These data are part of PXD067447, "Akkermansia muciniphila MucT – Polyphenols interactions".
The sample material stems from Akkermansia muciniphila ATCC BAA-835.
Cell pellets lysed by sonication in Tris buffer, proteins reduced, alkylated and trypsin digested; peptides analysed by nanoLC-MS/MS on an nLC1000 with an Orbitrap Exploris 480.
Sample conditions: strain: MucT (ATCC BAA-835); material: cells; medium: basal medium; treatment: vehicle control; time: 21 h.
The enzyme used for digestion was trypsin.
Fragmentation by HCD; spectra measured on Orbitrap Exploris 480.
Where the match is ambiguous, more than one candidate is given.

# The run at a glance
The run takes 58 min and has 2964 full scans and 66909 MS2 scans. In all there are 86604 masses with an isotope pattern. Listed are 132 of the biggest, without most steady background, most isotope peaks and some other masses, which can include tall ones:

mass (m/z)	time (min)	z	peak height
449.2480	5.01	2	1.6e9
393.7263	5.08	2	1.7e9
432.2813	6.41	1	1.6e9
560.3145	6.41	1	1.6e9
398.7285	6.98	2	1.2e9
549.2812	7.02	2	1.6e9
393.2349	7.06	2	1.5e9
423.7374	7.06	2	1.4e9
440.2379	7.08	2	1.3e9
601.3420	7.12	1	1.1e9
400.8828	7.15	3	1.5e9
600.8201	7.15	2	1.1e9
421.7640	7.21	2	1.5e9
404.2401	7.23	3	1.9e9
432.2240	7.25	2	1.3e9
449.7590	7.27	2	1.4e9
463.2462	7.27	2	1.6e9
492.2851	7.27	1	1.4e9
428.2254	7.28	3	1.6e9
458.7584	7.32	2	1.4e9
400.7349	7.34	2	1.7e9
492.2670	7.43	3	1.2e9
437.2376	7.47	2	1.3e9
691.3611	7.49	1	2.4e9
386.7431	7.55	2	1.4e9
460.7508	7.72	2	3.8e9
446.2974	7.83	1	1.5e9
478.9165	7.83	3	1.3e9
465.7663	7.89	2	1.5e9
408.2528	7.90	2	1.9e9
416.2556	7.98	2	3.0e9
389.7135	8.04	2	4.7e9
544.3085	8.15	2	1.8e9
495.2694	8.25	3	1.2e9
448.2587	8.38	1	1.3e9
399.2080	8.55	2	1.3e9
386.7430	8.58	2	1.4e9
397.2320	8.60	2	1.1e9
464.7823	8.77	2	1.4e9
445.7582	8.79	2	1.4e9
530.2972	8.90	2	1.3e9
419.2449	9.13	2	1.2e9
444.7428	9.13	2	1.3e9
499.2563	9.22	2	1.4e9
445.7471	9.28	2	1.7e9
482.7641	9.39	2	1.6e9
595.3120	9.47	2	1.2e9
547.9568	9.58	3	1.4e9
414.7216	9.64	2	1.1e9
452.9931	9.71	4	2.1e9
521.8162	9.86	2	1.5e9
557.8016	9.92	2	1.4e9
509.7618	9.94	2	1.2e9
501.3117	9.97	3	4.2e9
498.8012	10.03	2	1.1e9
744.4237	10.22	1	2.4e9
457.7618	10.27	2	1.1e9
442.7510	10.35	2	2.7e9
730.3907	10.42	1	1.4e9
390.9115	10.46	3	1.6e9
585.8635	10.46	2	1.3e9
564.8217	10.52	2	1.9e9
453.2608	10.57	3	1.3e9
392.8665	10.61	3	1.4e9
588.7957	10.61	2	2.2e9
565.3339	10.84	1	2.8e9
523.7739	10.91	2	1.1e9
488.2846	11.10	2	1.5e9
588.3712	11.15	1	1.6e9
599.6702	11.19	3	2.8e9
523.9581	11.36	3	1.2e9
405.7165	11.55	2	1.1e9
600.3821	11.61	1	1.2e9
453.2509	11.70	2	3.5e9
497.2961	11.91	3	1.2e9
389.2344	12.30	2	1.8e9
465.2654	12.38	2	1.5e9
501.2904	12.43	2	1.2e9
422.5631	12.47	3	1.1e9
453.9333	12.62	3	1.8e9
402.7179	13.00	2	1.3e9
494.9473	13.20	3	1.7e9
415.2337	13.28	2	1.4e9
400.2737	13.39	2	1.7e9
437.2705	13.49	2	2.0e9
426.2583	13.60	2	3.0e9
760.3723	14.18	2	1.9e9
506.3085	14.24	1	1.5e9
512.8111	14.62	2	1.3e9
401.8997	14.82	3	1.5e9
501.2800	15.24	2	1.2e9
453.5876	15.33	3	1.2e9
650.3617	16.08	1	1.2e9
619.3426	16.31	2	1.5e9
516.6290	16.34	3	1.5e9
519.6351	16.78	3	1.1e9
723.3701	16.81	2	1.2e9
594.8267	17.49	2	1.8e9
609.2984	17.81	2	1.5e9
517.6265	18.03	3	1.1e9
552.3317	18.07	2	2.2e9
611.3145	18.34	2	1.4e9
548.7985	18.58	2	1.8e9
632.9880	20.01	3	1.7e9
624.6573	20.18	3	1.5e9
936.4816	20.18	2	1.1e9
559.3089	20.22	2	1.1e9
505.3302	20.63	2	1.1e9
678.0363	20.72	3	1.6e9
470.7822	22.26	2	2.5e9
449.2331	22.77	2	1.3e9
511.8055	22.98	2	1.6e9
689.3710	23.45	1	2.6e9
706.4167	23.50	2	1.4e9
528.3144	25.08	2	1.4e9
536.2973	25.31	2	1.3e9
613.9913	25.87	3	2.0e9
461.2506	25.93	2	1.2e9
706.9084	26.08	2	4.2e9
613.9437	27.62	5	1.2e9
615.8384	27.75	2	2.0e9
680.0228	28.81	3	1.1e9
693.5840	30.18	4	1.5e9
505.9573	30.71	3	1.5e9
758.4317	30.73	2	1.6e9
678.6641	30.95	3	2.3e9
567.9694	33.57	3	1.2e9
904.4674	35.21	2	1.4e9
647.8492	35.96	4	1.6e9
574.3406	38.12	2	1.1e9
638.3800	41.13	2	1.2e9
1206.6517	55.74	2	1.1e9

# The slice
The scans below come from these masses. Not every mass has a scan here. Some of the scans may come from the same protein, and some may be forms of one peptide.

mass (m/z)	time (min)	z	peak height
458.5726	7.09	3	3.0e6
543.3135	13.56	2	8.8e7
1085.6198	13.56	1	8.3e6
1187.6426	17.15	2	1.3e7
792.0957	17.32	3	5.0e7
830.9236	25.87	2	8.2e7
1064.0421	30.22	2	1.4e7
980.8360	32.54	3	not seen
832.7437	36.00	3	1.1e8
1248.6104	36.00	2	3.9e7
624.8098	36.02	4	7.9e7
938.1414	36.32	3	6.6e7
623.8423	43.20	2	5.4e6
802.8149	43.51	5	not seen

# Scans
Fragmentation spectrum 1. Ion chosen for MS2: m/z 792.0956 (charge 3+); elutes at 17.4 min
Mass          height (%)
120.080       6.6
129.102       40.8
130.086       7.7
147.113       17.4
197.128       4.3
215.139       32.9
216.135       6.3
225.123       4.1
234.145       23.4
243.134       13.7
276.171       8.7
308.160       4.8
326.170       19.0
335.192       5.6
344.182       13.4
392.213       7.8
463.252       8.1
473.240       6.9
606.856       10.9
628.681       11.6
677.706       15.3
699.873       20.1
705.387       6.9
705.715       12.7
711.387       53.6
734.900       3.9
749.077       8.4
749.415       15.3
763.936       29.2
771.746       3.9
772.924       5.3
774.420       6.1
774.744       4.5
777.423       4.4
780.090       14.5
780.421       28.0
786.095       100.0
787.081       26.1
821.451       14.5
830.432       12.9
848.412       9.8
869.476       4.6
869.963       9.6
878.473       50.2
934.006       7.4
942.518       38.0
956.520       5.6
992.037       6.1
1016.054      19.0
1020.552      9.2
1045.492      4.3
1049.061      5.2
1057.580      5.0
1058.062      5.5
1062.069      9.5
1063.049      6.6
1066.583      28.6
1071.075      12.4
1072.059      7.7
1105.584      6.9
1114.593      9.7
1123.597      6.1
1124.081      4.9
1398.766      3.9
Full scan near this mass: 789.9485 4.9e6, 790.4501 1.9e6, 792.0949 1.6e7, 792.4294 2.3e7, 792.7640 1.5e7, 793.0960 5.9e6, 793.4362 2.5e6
Best hit: EITFKNDKGEIIRPQAAAGTSK
Chance of being right: 0.99
Source protein: Glycoside hydrolase family 2 sugar binding (Amuc_0290, B2UMS6)
Peaks accounted for: 120.080 [imm F]; 129.102 [y1-H2O]; 130.086 [y1-NH3]; 147.113 [y1]; 215.139 [a2]; 216.135 [y2-H2O]; 225.123 [b2-H2O]; 234.145 [y2]; 243.134 [b2]; 276.171 [int. FK]; 326.170 [b3-H2O]; 335.192 [y3]; 344.182 [b3]; 392.213 [y4]; 463.252 [y5]; 473.240 [b4-H2O]; 606.856 [y12++]; 677.706 [y19+++]; 711.387 [y20+++]; 749.077 [y21+++]; 749.415 [y21+++ iso1]; 763.936 [y15++]; 772.924 [b13++]; 786.095 [precursor-H2O+++]; 821.451 [b14++]; 830.432 [y9]; 848.412 [b7]; 869.476 [y17-H2O++]; 869.963 [y17-NH3++]; 878.473 [y17++]; 934.006 [y18-NH3++]; 942.518 [y18++]; 956.520 [b17++]; 992.037 [b18++]; 1016.054 [y19++]; 1020.552 [b19++]; 1057.580 [y20-H2O++]; 1058.062 [y20-NH3++]; 1062.069 [b20-H2O++]; 1066.583 [y20++]; 1071.075 [b20++]; 1105.584 [b21-H2O++]; 1114.593 [b21++]; 1398.766 [y14]

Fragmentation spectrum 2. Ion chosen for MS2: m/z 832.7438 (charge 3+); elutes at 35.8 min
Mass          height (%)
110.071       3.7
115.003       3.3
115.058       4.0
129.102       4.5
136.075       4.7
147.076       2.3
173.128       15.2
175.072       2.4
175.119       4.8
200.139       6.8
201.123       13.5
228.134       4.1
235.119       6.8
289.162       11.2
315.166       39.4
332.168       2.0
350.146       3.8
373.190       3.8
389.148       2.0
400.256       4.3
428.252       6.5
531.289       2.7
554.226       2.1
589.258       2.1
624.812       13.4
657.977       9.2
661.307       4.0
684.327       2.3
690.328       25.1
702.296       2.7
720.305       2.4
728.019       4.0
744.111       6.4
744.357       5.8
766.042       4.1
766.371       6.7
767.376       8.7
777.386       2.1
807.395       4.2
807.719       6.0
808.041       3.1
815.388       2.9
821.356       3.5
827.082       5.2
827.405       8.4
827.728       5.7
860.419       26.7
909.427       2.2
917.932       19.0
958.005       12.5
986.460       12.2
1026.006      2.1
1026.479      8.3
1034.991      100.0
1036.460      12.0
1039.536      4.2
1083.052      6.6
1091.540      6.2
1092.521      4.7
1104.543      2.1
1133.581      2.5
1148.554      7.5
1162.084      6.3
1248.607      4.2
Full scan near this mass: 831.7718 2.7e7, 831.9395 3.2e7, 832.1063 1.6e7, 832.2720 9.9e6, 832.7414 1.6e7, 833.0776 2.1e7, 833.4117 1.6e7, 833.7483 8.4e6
Best hit: SLNLPHDWGVEGPFRMEIENR
Chance of being right: 0.99
Source protein: Glycoside hydrolase family 2 sugar binding (Amuc_0290, B2UMS6)
Peaks accounted for: 110.071 [imm H]; 173.128 [a2]; 175.119 [y1]; 200.139 [int. LN-CO]; 201.123 [b2]; 228.134 [int. LN]; 235.119 [int. PH]; 289.162 [y2]; 315.166 [b3]; 350.146 [int. PHD]; 400.256 [a4]; 428.252 [b4]; 531.289 [y4]; 624.812 [b11++]; 728.019 [y18+++]; 766.042 [y19+++]; 766.371 [b14-H2O++]; 767.376 [y13++]; 777.386 [b7]; 860.419 [y14++]; 909.427 [y15-NH3++]; 917.932 [y15++]; 986.460 [y16++]; 1026.479 [y17-NH3++]; 1034.991 [y17++]; 1091.540 [y18++]; 1104.543 [b19++]; 1148.554 [y19++]; 1248.607 [b11]

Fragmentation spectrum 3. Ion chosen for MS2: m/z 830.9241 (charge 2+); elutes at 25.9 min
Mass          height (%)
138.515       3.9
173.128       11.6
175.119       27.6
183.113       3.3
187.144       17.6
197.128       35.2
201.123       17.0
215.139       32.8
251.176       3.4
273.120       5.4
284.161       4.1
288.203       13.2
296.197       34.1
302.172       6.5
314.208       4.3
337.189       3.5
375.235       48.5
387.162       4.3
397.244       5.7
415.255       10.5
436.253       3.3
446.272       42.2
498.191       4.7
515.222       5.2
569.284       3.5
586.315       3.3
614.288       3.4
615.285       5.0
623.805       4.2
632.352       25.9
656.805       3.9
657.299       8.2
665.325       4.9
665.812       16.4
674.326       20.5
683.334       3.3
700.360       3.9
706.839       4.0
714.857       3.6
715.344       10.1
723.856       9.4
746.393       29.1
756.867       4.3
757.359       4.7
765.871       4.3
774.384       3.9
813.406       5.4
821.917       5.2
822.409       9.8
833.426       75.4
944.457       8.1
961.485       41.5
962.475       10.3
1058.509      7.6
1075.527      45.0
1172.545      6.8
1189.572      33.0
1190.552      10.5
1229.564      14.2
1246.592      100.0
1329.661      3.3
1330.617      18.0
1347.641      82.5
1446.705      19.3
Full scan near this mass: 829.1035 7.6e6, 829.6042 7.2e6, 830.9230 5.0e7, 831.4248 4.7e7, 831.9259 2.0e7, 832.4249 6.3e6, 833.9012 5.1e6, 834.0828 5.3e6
Best hit: ITVTGNNQSNWASIR
Chance of being right: 0.99
Source protein: Glycoside hydrolase family 2 sugar binding (Amuc_0290, B2UMS6)
Peaks accounted for: 173.128 [int. TV-CO]; 175.119 [y1]; 183.113 [int. TV-H2O]; 187.144 [a2]; 197.128 [b2-H2O]; 201.123 [int. TV]; 215.139 [b2]; 273.120 [int. TGN]; 284.161 [int. TVT-H2O]; 288.203 [y2]; 296.197 [b3-H2O]; 302.172 [int. TVT]; 314.208 [b3]; 375.235 [y3]; 387.162 [int. TGNN]; 397.244 [b4-H2O]; 415.255 [b4]; 446.272 [y4]; 586.315 [b6]; 615.285 [y11-NH3++]; 623.805 [y11++]; 632.352 [y5]; 665.325 [y12-H2O++]; 665.812 [y12-NH3++]; 674.326 [y12++]; 683.334 [b7-NH3]; 700.360 [b7]; 714.857 [y13-H2O++]; 715.344 [y13-NH3++]; 723.856 [y13++]; 746.393 [y6]; 765.871 [y14-NH3++]; 774.384 [y14++]; 821.917 [precursor-H2O++]; 822.409 [precursor-NH3++]; 833.426 [y7]; 944.457 [y8-NH3]; 961.485 [y8]; 1058.509 [y9-NH3]; 1075.527 [y9]; 1172.545 [y10-NH3]; 1189.572 [y10]; 1229.564 [y11-NH3]; 1246.592 [y11]; 1330.617 [y12-NH3]; 1347.641 [y12]; 1446.705 [y13]

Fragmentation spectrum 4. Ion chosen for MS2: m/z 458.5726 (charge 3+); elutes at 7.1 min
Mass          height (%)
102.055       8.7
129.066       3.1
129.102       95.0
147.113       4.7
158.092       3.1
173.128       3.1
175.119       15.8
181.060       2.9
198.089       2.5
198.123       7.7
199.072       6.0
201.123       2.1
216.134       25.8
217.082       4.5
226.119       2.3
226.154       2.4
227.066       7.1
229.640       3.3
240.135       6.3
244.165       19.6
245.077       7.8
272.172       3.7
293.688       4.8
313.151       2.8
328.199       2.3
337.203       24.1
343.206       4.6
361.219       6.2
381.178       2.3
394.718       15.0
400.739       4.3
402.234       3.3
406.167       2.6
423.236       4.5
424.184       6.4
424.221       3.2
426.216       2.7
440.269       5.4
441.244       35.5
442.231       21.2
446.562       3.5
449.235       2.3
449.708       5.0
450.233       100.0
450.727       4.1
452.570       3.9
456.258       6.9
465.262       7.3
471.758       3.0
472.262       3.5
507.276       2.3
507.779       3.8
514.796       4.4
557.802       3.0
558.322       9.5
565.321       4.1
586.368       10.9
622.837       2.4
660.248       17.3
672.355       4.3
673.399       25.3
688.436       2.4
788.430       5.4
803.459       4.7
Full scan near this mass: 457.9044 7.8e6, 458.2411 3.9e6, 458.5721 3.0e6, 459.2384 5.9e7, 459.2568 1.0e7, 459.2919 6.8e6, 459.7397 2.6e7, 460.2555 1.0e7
Best hit: EDTVENKTGKPR
Chance of being right: 0.90
Source protein: Glycoside hydrolase family 2 sugar binding (Amuc_0290, B2UMS6)
Peaks accounted for: 102.055 [a1]; 158.092 [y1-NH3]; 175.119 [y1]; 217.082 [a2]; 227.066 [b2-H2O]; 245.077 [b2]; 272.172 [y2]; 400.739 [y7++]; 452.570 [precursor-H2O+++]; 456.258 [y8-H2O++]; 465.262 [y8++]; 514.796 [y9++]; 565.321 [y10++]; 622.837 [y11++]
Likely also present: EDSKPSVR/2 at m/z 459.24, with 361.219 [y3]; 586.368 [y5]; 673.399 [y6]; 788.430 [y7]

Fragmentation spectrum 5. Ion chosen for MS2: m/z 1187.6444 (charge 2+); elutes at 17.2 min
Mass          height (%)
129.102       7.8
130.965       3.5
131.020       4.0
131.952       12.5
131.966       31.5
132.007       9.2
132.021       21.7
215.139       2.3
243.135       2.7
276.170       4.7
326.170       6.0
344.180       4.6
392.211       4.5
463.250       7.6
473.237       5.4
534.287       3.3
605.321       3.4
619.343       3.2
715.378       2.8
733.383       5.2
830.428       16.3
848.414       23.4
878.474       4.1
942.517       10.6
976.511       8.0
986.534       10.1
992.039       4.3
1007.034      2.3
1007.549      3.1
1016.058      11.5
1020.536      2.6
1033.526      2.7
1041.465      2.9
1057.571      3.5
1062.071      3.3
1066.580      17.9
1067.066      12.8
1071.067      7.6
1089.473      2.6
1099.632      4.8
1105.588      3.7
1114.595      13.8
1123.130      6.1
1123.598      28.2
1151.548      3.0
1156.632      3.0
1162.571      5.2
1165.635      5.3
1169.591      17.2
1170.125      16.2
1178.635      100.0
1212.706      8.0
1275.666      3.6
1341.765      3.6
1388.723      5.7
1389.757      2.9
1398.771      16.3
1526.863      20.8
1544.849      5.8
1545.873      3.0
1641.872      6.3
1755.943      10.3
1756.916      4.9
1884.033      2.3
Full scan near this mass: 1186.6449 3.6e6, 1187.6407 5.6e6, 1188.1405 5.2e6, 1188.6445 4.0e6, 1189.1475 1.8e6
Same neutral mass as scan 1, in a different charge state and at about the same time. Shared peaks include that scan's y4, y5, y9, y14, y17++, y18++, y19++ and y20++.
Best hit: EITFKNDKGEIIRPQAAAGTSK
Chance of being right: 0.95
Source protein: Glycoside hydrolase family 2 sugar binding (Amuc_0290, B2UMS6)
Peaks accounted for: 129.102 [y1-H2O]; 215.139 [a2]; 243.135 [b2]; 276.170 [int. FK]; 326.170 [b3-H2O]; 344.180 [b3]; 392.211 [y4]; 463.250 [y5]; 473.237 [b4-H2O]; 534.287 [y6]; 605.321 [y7]; 619.343 [b5]; 715.378 [b6-H2O]; 733.383 [b6]; 830.428 [y9]; 848.414 [b7]; 878.474 [y17++]; 942.517 [y18++]; 976.511 [b8]; 986.534 [y10]; 992.039 [b18++]; 1007.034 [y19-H2O++]; 1007.549 [y19-NH3++]; 1016.058 [y19++]; 1020.536 [b19++]; 1033.526 [b9]; 1057.571 [y20-H2O++]; 1062.071 [b20-H2O++]; 1066.580 [y20++]; 1071.067 [b20++]; 1099.632 [y11]; 1105.588 [b21-H2O++]; 1114.595 [b21++]; 1123.130 [y21++]; 1162.571 [b10]; 1178.635 [precursor-H2O++]; 1212.706 [y12]; 1275.666 [b11]; 1341.765 [y13]; 1388.723 [b12]; 1398.771 [y14]; 1526.863 [y15]; 1544.849 [b13]; 1641.872 [b14]; 1755.943 [y17]; 1884.033 [y18]

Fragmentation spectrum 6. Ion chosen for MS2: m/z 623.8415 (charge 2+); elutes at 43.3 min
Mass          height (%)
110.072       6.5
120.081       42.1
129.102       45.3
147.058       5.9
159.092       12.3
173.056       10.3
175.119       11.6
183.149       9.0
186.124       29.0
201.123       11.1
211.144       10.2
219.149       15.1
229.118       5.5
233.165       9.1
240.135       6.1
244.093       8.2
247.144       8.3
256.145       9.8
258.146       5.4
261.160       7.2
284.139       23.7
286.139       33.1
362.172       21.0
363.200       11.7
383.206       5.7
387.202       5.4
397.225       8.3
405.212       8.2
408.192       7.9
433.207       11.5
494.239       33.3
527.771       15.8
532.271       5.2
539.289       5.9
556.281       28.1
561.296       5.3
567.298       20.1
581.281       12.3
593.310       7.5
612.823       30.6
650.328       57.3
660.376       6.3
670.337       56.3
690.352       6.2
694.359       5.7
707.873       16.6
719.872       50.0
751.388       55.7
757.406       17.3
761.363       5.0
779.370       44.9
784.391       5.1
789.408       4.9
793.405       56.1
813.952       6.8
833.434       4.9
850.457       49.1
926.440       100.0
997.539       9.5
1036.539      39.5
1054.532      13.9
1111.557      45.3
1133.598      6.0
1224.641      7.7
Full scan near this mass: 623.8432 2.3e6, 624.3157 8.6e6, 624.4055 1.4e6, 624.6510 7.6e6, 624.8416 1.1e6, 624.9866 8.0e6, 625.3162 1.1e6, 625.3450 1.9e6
Best hit: LPWVGIGWYR
Chance of being right: 0.99
Source protein: Glycoside hydrolase family 2 sugar binding (Amuc_0290, B2UMS6)
Peaks accounted for: 159.092 [imm W]; 175.119 [y1]; 183.149 [a2]; 211.144 [b2]; 383.206 [int. PWV]; 397.225 [b3]; 567.298 [y9++]; 581.281 [y4]; 694.359 [y5]; 751.388 [y6]; 833.434 [y7-NH3]; 850.457 [y7]; 1036.539 [y8]; 1133.598 [y9]
Likely also present: GDIFVDLGKFEGVMTSR/3 at m/z 624.32, with 173.056 [b2]; 286.139 [b3]; 363.200 [y3]; 433.207 [b4]; 494.239 [y4]; 593.310 [y5]; 650.328 [y6]; 779.370 [y7]; 926.440 [y8]; 1054.532 [y9]; 1111.557 [y10]; 1224.641 [y11]

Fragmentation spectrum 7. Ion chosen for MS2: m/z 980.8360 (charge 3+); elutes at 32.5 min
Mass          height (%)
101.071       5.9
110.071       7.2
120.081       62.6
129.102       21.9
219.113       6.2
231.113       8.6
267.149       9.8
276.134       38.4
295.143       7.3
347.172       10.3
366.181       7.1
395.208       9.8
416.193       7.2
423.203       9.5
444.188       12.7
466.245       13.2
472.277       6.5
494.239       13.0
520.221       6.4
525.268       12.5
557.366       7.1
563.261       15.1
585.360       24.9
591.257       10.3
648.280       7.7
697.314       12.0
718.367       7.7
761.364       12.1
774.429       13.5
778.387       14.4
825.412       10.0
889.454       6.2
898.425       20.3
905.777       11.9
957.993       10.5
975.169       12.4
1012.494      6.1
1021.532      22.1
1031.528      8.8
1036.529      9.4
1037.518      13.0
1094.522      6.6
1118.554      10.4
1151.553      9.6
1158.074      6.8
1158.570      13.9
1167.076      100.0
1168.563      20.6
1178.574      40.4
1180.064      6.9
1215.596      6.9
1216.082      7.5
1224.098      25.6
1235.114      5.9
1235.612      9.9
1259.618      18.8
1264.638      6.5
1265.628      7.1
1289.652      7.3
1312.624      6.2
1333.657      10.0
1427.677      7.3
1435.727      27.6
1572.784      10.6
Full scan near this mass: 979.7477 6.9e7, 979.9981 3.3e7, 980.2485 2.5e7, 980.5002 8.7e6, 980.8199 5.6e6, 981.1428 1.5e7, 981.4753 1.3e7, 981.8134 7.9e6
Best hit: KTLEIPADAKGNQFYLDFDGVMSRPK
Chance of being right: 0.90
Source protein: Glycoside hydrolase family 2 sugar binding (Amuc_0290, B2UMS6)
Peaks accounted for: 101.071 [imm Q]; 120.081 [imm F]; 129.102 [y1-H2O]; 472.277 [b4]; 557.366 [a5]; 585.360 [b5]; 774.429 [y7]; 889.454 [y8]; 975.169 [precursor-NH3+++]; 1036.529 [y9]; 1094.522 [y19++]; 1151.553 [y10]; 1178.574 [y21++]; 1235.114 [y22++]; 1235.612 [y22++ iso1]; 1264.638 [y11]

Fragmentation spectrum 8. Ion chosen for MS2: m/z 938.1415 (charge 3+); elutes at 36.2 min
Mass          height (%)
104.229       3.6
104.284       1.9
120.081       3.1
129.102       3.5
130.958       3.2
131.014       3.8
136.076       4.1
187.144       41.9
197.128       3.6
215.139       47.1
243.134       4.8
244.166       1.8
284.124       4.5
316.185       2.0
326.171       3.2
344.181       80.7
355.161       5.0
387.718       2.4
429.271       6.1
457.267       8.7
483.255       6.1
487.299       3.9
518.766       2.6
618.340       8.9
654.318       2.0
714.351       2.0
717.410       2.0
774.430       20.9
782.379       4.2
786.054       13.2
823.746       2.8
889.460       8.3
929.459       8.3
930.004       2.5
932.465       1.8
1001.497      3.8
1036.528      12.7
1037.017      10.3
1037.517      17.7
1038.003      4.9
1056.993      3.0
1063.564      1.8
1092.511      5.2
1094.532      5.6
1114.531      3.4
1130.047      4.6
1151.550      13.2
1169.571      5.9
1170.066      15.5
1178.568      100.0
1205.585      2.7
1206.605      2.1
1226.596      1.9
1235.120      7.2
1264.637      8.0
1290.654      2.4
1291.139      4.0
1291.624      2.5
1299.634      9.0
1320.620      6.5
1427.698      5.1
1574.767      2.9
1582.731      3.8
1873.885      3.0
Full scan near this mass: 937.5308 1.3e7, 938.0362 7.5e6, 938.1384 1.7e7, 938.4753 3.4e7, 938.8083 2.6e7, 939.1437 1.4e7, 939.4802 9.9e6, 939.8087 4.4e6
Against scan 7, this peptide measures about 128.08 Da lighter. Recurring here: scan 7's y7, y8, y9, y10, y11, y19++, y21++ and y22++. Shifted by that mass: that scan's b5 to 457.267 (b4 here).
Best hit: TLEIPADAKGNQFYLDFDGVMSRPK
Chance of being right: 0.99
Source protein: Glycoside hydrolase family 2 sugar binding (Amuc_0290, B2UMS6)
Peaks accounted for: 120.081 [imm F]; 129.102 [y1-H2O]; 136.076 [imm Y]; 187.144 [a2]; 197.128 [b2-H2O]; 215.139 [b2]; 243.134 [int. LE]; 244.166 [y2]; 284.124 [int. PAD]; 316.185 [a3]; 326.171 [b3-H2O]; 344.181 [b3]; 355.161 [int. PADA]; 387.718 [y7++]; 429.271 [a4]; 457.267 [b4]; 483.255 [int. PADAK]; 487.299 [y4]; 518.766 [y9++]; 618.340 [y5]; 714.351 [y12++]; 717.410 [y6]; 774.430 [y7]; 823.746 [y22+++]; 889.460 [y8]; 932.465 [precursor-NH3+++]; 1001.497 [y17++]; 1036.528 [y9]; 1037.017 [y18++]; 1037.517 [y18++ iso1]; 1094.532 [y19++]; 1130.047 [y20++]; 1151.550 [y10]; 1169.571 [y21-H2O++]; 1170.066 [y21-NH3++]; 1178.568 [y21++]; 1226.596 [y22-NH3++]; 1235.120 [y22++]; 1264.637 [y11]; 1291.139 [y23-NH3++]; 1299.634 [y23++]; 1427.698 [y12]; 1574.767 [y13]; 1873.885 [y16]

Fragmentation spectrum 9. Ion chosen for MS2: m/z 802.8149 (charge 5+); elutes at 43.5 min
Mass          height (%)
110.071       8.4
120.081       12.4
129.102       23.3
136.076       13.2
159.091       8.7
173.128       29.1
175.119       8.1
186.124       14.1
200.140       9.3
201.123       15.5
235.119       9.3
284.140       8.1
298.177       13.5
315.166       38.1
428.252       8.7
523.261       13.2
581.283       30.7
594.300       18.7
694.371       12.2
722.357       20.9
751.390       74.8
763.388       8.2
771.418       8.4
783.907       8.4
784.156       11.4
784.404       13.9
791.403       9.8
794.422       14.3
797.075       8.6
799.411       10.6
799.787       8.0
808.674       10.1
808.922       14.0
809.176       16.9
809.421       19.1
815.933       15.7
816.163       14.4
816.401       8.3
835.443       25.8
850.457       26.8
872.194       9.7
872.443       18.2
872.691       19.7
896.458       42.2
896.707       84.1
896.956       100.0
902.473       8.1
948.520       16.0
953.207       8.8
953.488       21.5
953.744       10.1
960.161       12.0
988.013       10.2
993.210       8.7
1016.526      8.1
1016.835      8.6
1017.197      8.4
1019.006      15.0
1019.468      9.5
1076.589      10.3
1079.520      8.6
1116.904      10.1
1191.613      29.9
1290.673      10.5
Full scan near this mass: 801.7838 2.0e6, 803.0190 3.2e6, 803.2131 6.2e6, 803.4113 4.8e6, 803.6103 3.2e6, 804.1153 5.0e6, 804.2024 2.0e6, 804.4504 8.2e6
Compared with scan 2, the neutral mass is about 1513.83 Da heavier. The peaks in common include scan 2's b2, b3, b4 and y1.
Best hit: SLNLPHDWGVEGPFRMEIENRTGKLPWVGIGWYR
Chance of being right: 0.90
Source protein: Glycoside hydrolase family 2 sugar binding (Amuc_0290, B2UMS6)
Peaks accounted for: 110.071 [imm H]; 120.081 [imm F]; 136.076 [imm Y]; 159.091 [imm W]; 173.128 [a2]; 175.119 [y1]; 201.123 [b2]; 315.166 [b3]; 428.252 [b4]; 581.283 [y4]; 694.371 [y5]; 751.390 [y6]; 799.411 [precursor-NH3^5]; 850.457 [y7]; 902.473 [y22+++]; 1016.526 [y26+++]; 1116.904 [y28+++]

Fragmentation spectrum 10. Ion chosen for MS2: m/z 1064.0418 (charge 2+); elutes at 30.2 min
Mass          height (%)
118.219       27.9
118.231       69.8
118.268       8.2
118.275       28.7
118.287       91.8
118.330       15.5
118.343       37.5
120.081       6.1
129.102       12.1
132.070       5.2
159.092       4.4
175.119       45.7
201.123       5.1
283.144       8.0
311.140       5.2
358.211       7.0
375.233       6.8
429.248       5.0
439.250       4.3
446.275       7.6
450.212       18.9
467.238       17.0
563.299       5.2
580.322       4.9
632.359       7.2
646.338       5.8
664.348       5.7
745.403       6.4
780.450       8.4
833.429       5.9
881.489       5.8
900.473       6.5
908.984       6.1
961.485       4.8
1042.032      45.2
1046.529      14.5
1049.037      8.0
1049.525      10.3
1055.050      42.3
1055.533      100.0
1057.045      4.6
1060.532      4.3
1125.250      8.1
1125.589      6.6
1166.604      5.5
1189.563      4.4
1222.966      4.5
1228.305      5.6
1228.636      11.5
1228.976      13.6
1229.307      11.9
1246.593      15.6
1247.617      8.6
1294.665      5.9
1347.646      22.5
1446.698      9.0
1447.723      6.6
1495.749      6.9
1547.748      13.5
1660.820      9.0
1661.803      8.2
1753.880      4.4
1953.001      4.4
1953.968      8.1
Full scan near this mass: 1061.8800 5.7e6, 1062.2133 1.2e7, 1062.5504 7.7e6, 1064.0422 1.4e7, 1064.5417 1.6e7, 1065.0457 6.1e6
Compared with scan 3, the neutral mass is about 466.24 Da heavier. Recurring here: that scan's y4, y5, y7, y8, y10, y11, y12 and y13. Moved by the same mass: scan 3's b3 to 780.450 (b6 here), b4 to 881.489 (b7 here), b7 to 1166.604 (b10 here).
Best hit: YFRITVTGNNQSNWASIR
Chance of being right: 0.99
Source protein: Glycoside hydrolase family 2 sugar binding (Amuc_0290, B2UMS6)
Peaks accounted for: 120.081 [imm F]; 159.092 [imm W]; 175.119 [y1]; 201.123 [int. TV]; 283.144 [a2]; 311.140 [b2]; 358.211 [y3-NH3]; 375.233 [y3]; 429.248 [y4-NH3]; 439.250 [a3]; 446.275 [y4]; 450.212 [b3-NH3]; 467.238 [b3]; 563.299 [b4-NH3]; 580.322 [b4]; 632.359 [y5]; 664.348 [b5-NH3]; 780.450 [b6]; 833.429 [y7]; 881.489 [b7]; 900.473 [y16-NH3++]; 908.984 [y16++]; 961.485 [y8]; 1055.050 [precursor-H2O++]; 1055.533 [precursor-NH3++]; 1166.604 [b10]; 1189.563 [y10]; 1246.593 [y11]; 1294.665 [b11]; 1347.646 [y12]; 1446.698 [y13]; 1495.749 [b13]; 1547.748 [y14]; 1660.820 [y15]

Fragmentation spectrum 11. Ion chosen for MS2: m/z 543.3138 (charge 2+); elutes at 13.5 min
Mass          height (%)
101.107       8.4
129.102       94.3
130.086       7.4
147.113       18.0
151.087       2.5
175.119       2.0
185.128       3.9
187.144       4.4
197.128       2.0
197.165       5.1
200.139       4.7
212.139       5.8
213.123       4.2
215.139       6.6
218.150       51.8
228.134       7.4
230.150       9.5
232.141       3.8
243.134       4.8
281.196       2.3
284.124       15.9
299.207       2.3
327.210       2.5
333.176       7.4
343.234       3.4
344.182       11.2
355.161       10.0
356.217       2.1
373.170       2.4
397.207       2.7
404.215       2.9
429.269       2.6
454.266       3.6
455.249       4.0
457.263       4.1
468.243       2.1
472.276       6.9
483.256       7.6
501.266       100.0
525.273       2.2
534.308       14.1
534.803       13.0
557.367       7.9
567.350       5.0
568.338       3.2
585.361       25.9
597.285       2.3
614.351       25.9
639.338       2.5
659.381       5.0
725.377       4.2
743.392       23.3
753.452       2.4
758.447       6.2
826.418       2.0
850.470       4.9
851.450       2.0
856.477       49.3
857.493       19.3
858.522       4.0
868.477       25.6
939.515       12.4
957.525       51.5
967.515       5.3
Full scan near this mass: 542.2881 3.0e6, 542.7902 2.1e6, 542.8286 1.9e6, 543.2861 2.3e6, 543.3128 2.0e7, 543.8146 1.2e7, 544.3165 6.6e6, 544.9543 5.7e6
Best hit: KTLEIPADAK
Chance of being right: 0.99
Source protein: Glycoside hydrolase family 2 sugar binding (Amuc_0290, B2UMS6)
Peaks accounted for: 101.107 [a1]; 129.102 [y1-H2O]; 130.086 [y1-NH3]; 147.113 [y1]; 187.144 [int. TL-CO]; 197.128 [int. TL-H2O]; 200.139 [y2-H2O]; 212.139 [b2-H2O]; 213.123 [b2-NH3]; 215.139 [int. TL]; 218.150 [y2]; 230.150 [b2]; 243.134 [int. LE]; 284.124 [int. PAD]; 333.176 [y3]; 343.234 [b3]; 344.182 [int. TLE]; 355.161 [int. PADA]; 356.217 [int. LEI]; 397.207 [int. IPAD]; 404.215 [y4]; 454.266 [b4-H2O]; 455.249 [b4-NH3]; 457.263 [int. TLEI]; 472.276 [b4]; 483.256 [y5-H2O]; 501.266 [y5]; 534.308 [precursor-H2O++]; 534.803 [precursor-NH3++]; 557.367 [a5]; 567.350 [b5-H2O]; 568.338 [b5-NH3]; 585.361 [b5]; 614.351 [y6]; 725.377 [y7-H2O]; 743.392 [y7]; 753.452 [b7]; 850.470 [b8-H2O]; 851.450 [b8-NH3]; 856.477 [y8]; 868.477 [b8]; 939.515 [b9]; 957.525 [y9]

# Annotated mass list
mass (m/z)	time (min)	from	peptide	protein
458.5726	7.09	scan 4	EDTVENKTGKPR	Glycoside hydrolase family 2 sugar binding (B2UMS6)
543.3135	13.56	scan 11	KTLEIPADAK	Glycoside hydrolase family 2 sugar binding (B2UMS6)
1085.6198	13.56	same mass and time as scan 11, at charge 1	KTLEIPADAK	Glycoside hydrolase family 2 sugar binding (B2UMS6)
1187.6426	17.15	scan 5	EITFKNDKGEIIRPQAAAGTSK	Glycoside hydrolase family 2 sugar binding (B2UMS6)
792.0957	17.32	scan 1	EITFKNDKGEIIRPQAAAGTSK	Glycoside hydrolase family 2 sugar binding (B2UMS6)
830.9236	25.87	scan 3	ITVTGNNQSNWASIR	Glycoside hydrolase family 2 sugar binding (B2UMS6)
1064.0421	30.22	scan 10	YFRITVTGNNQSNWASIR	Glycoside hydrolase family 2 sugar binding (B2UMS6)
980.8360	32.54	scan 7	KTLEIPADAKGNQFYLDFDGVMSRPK	Glycoside hydrolase family 2 sugar binding (B2UMS6)
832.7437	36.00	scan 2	SLNLPHDWGVEGPFRMEIENR	Glycoside hydrolase family 2 sugar binding (B2UMS6)
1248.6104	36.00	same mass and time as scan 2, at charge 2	SLNLPHDWGVEGPFRMEIENR	Glycoside hydrolase family 2 sugar binding (B2UMS6)
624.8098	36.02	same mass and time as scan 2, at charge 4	SLNLPHDWGVEGPFRMEIENR	Glycoside hydrolase family 2 sugar binding (B2UMS6)
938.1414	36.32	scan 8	TLEIPADAKGNQFYLDFDGVMSRPK	Glycoside hydrolase family 2 sugar binding (B2UMS6)
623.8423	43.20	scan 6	LPWVGIGWYR	Glycoside hydrolase family 2 sugar binding (B2UMS6)
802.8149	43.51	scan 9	SLNLPHDWGVEGPFRMEIENRTGKLPWVGIGWYR	Glycoside hydrolase family 2 sugar binding (B2UMS6)

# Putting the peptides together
- Scans 1, 2, 3, 4, 5, 6, 7, 8, 9, 10 and 11: 10 peptides of Glycoside hydrolase family 2 sugar binding (Amuc_0290, B2UMS6). These scans cover residues 146-197 and 213-272 of its 986 residues.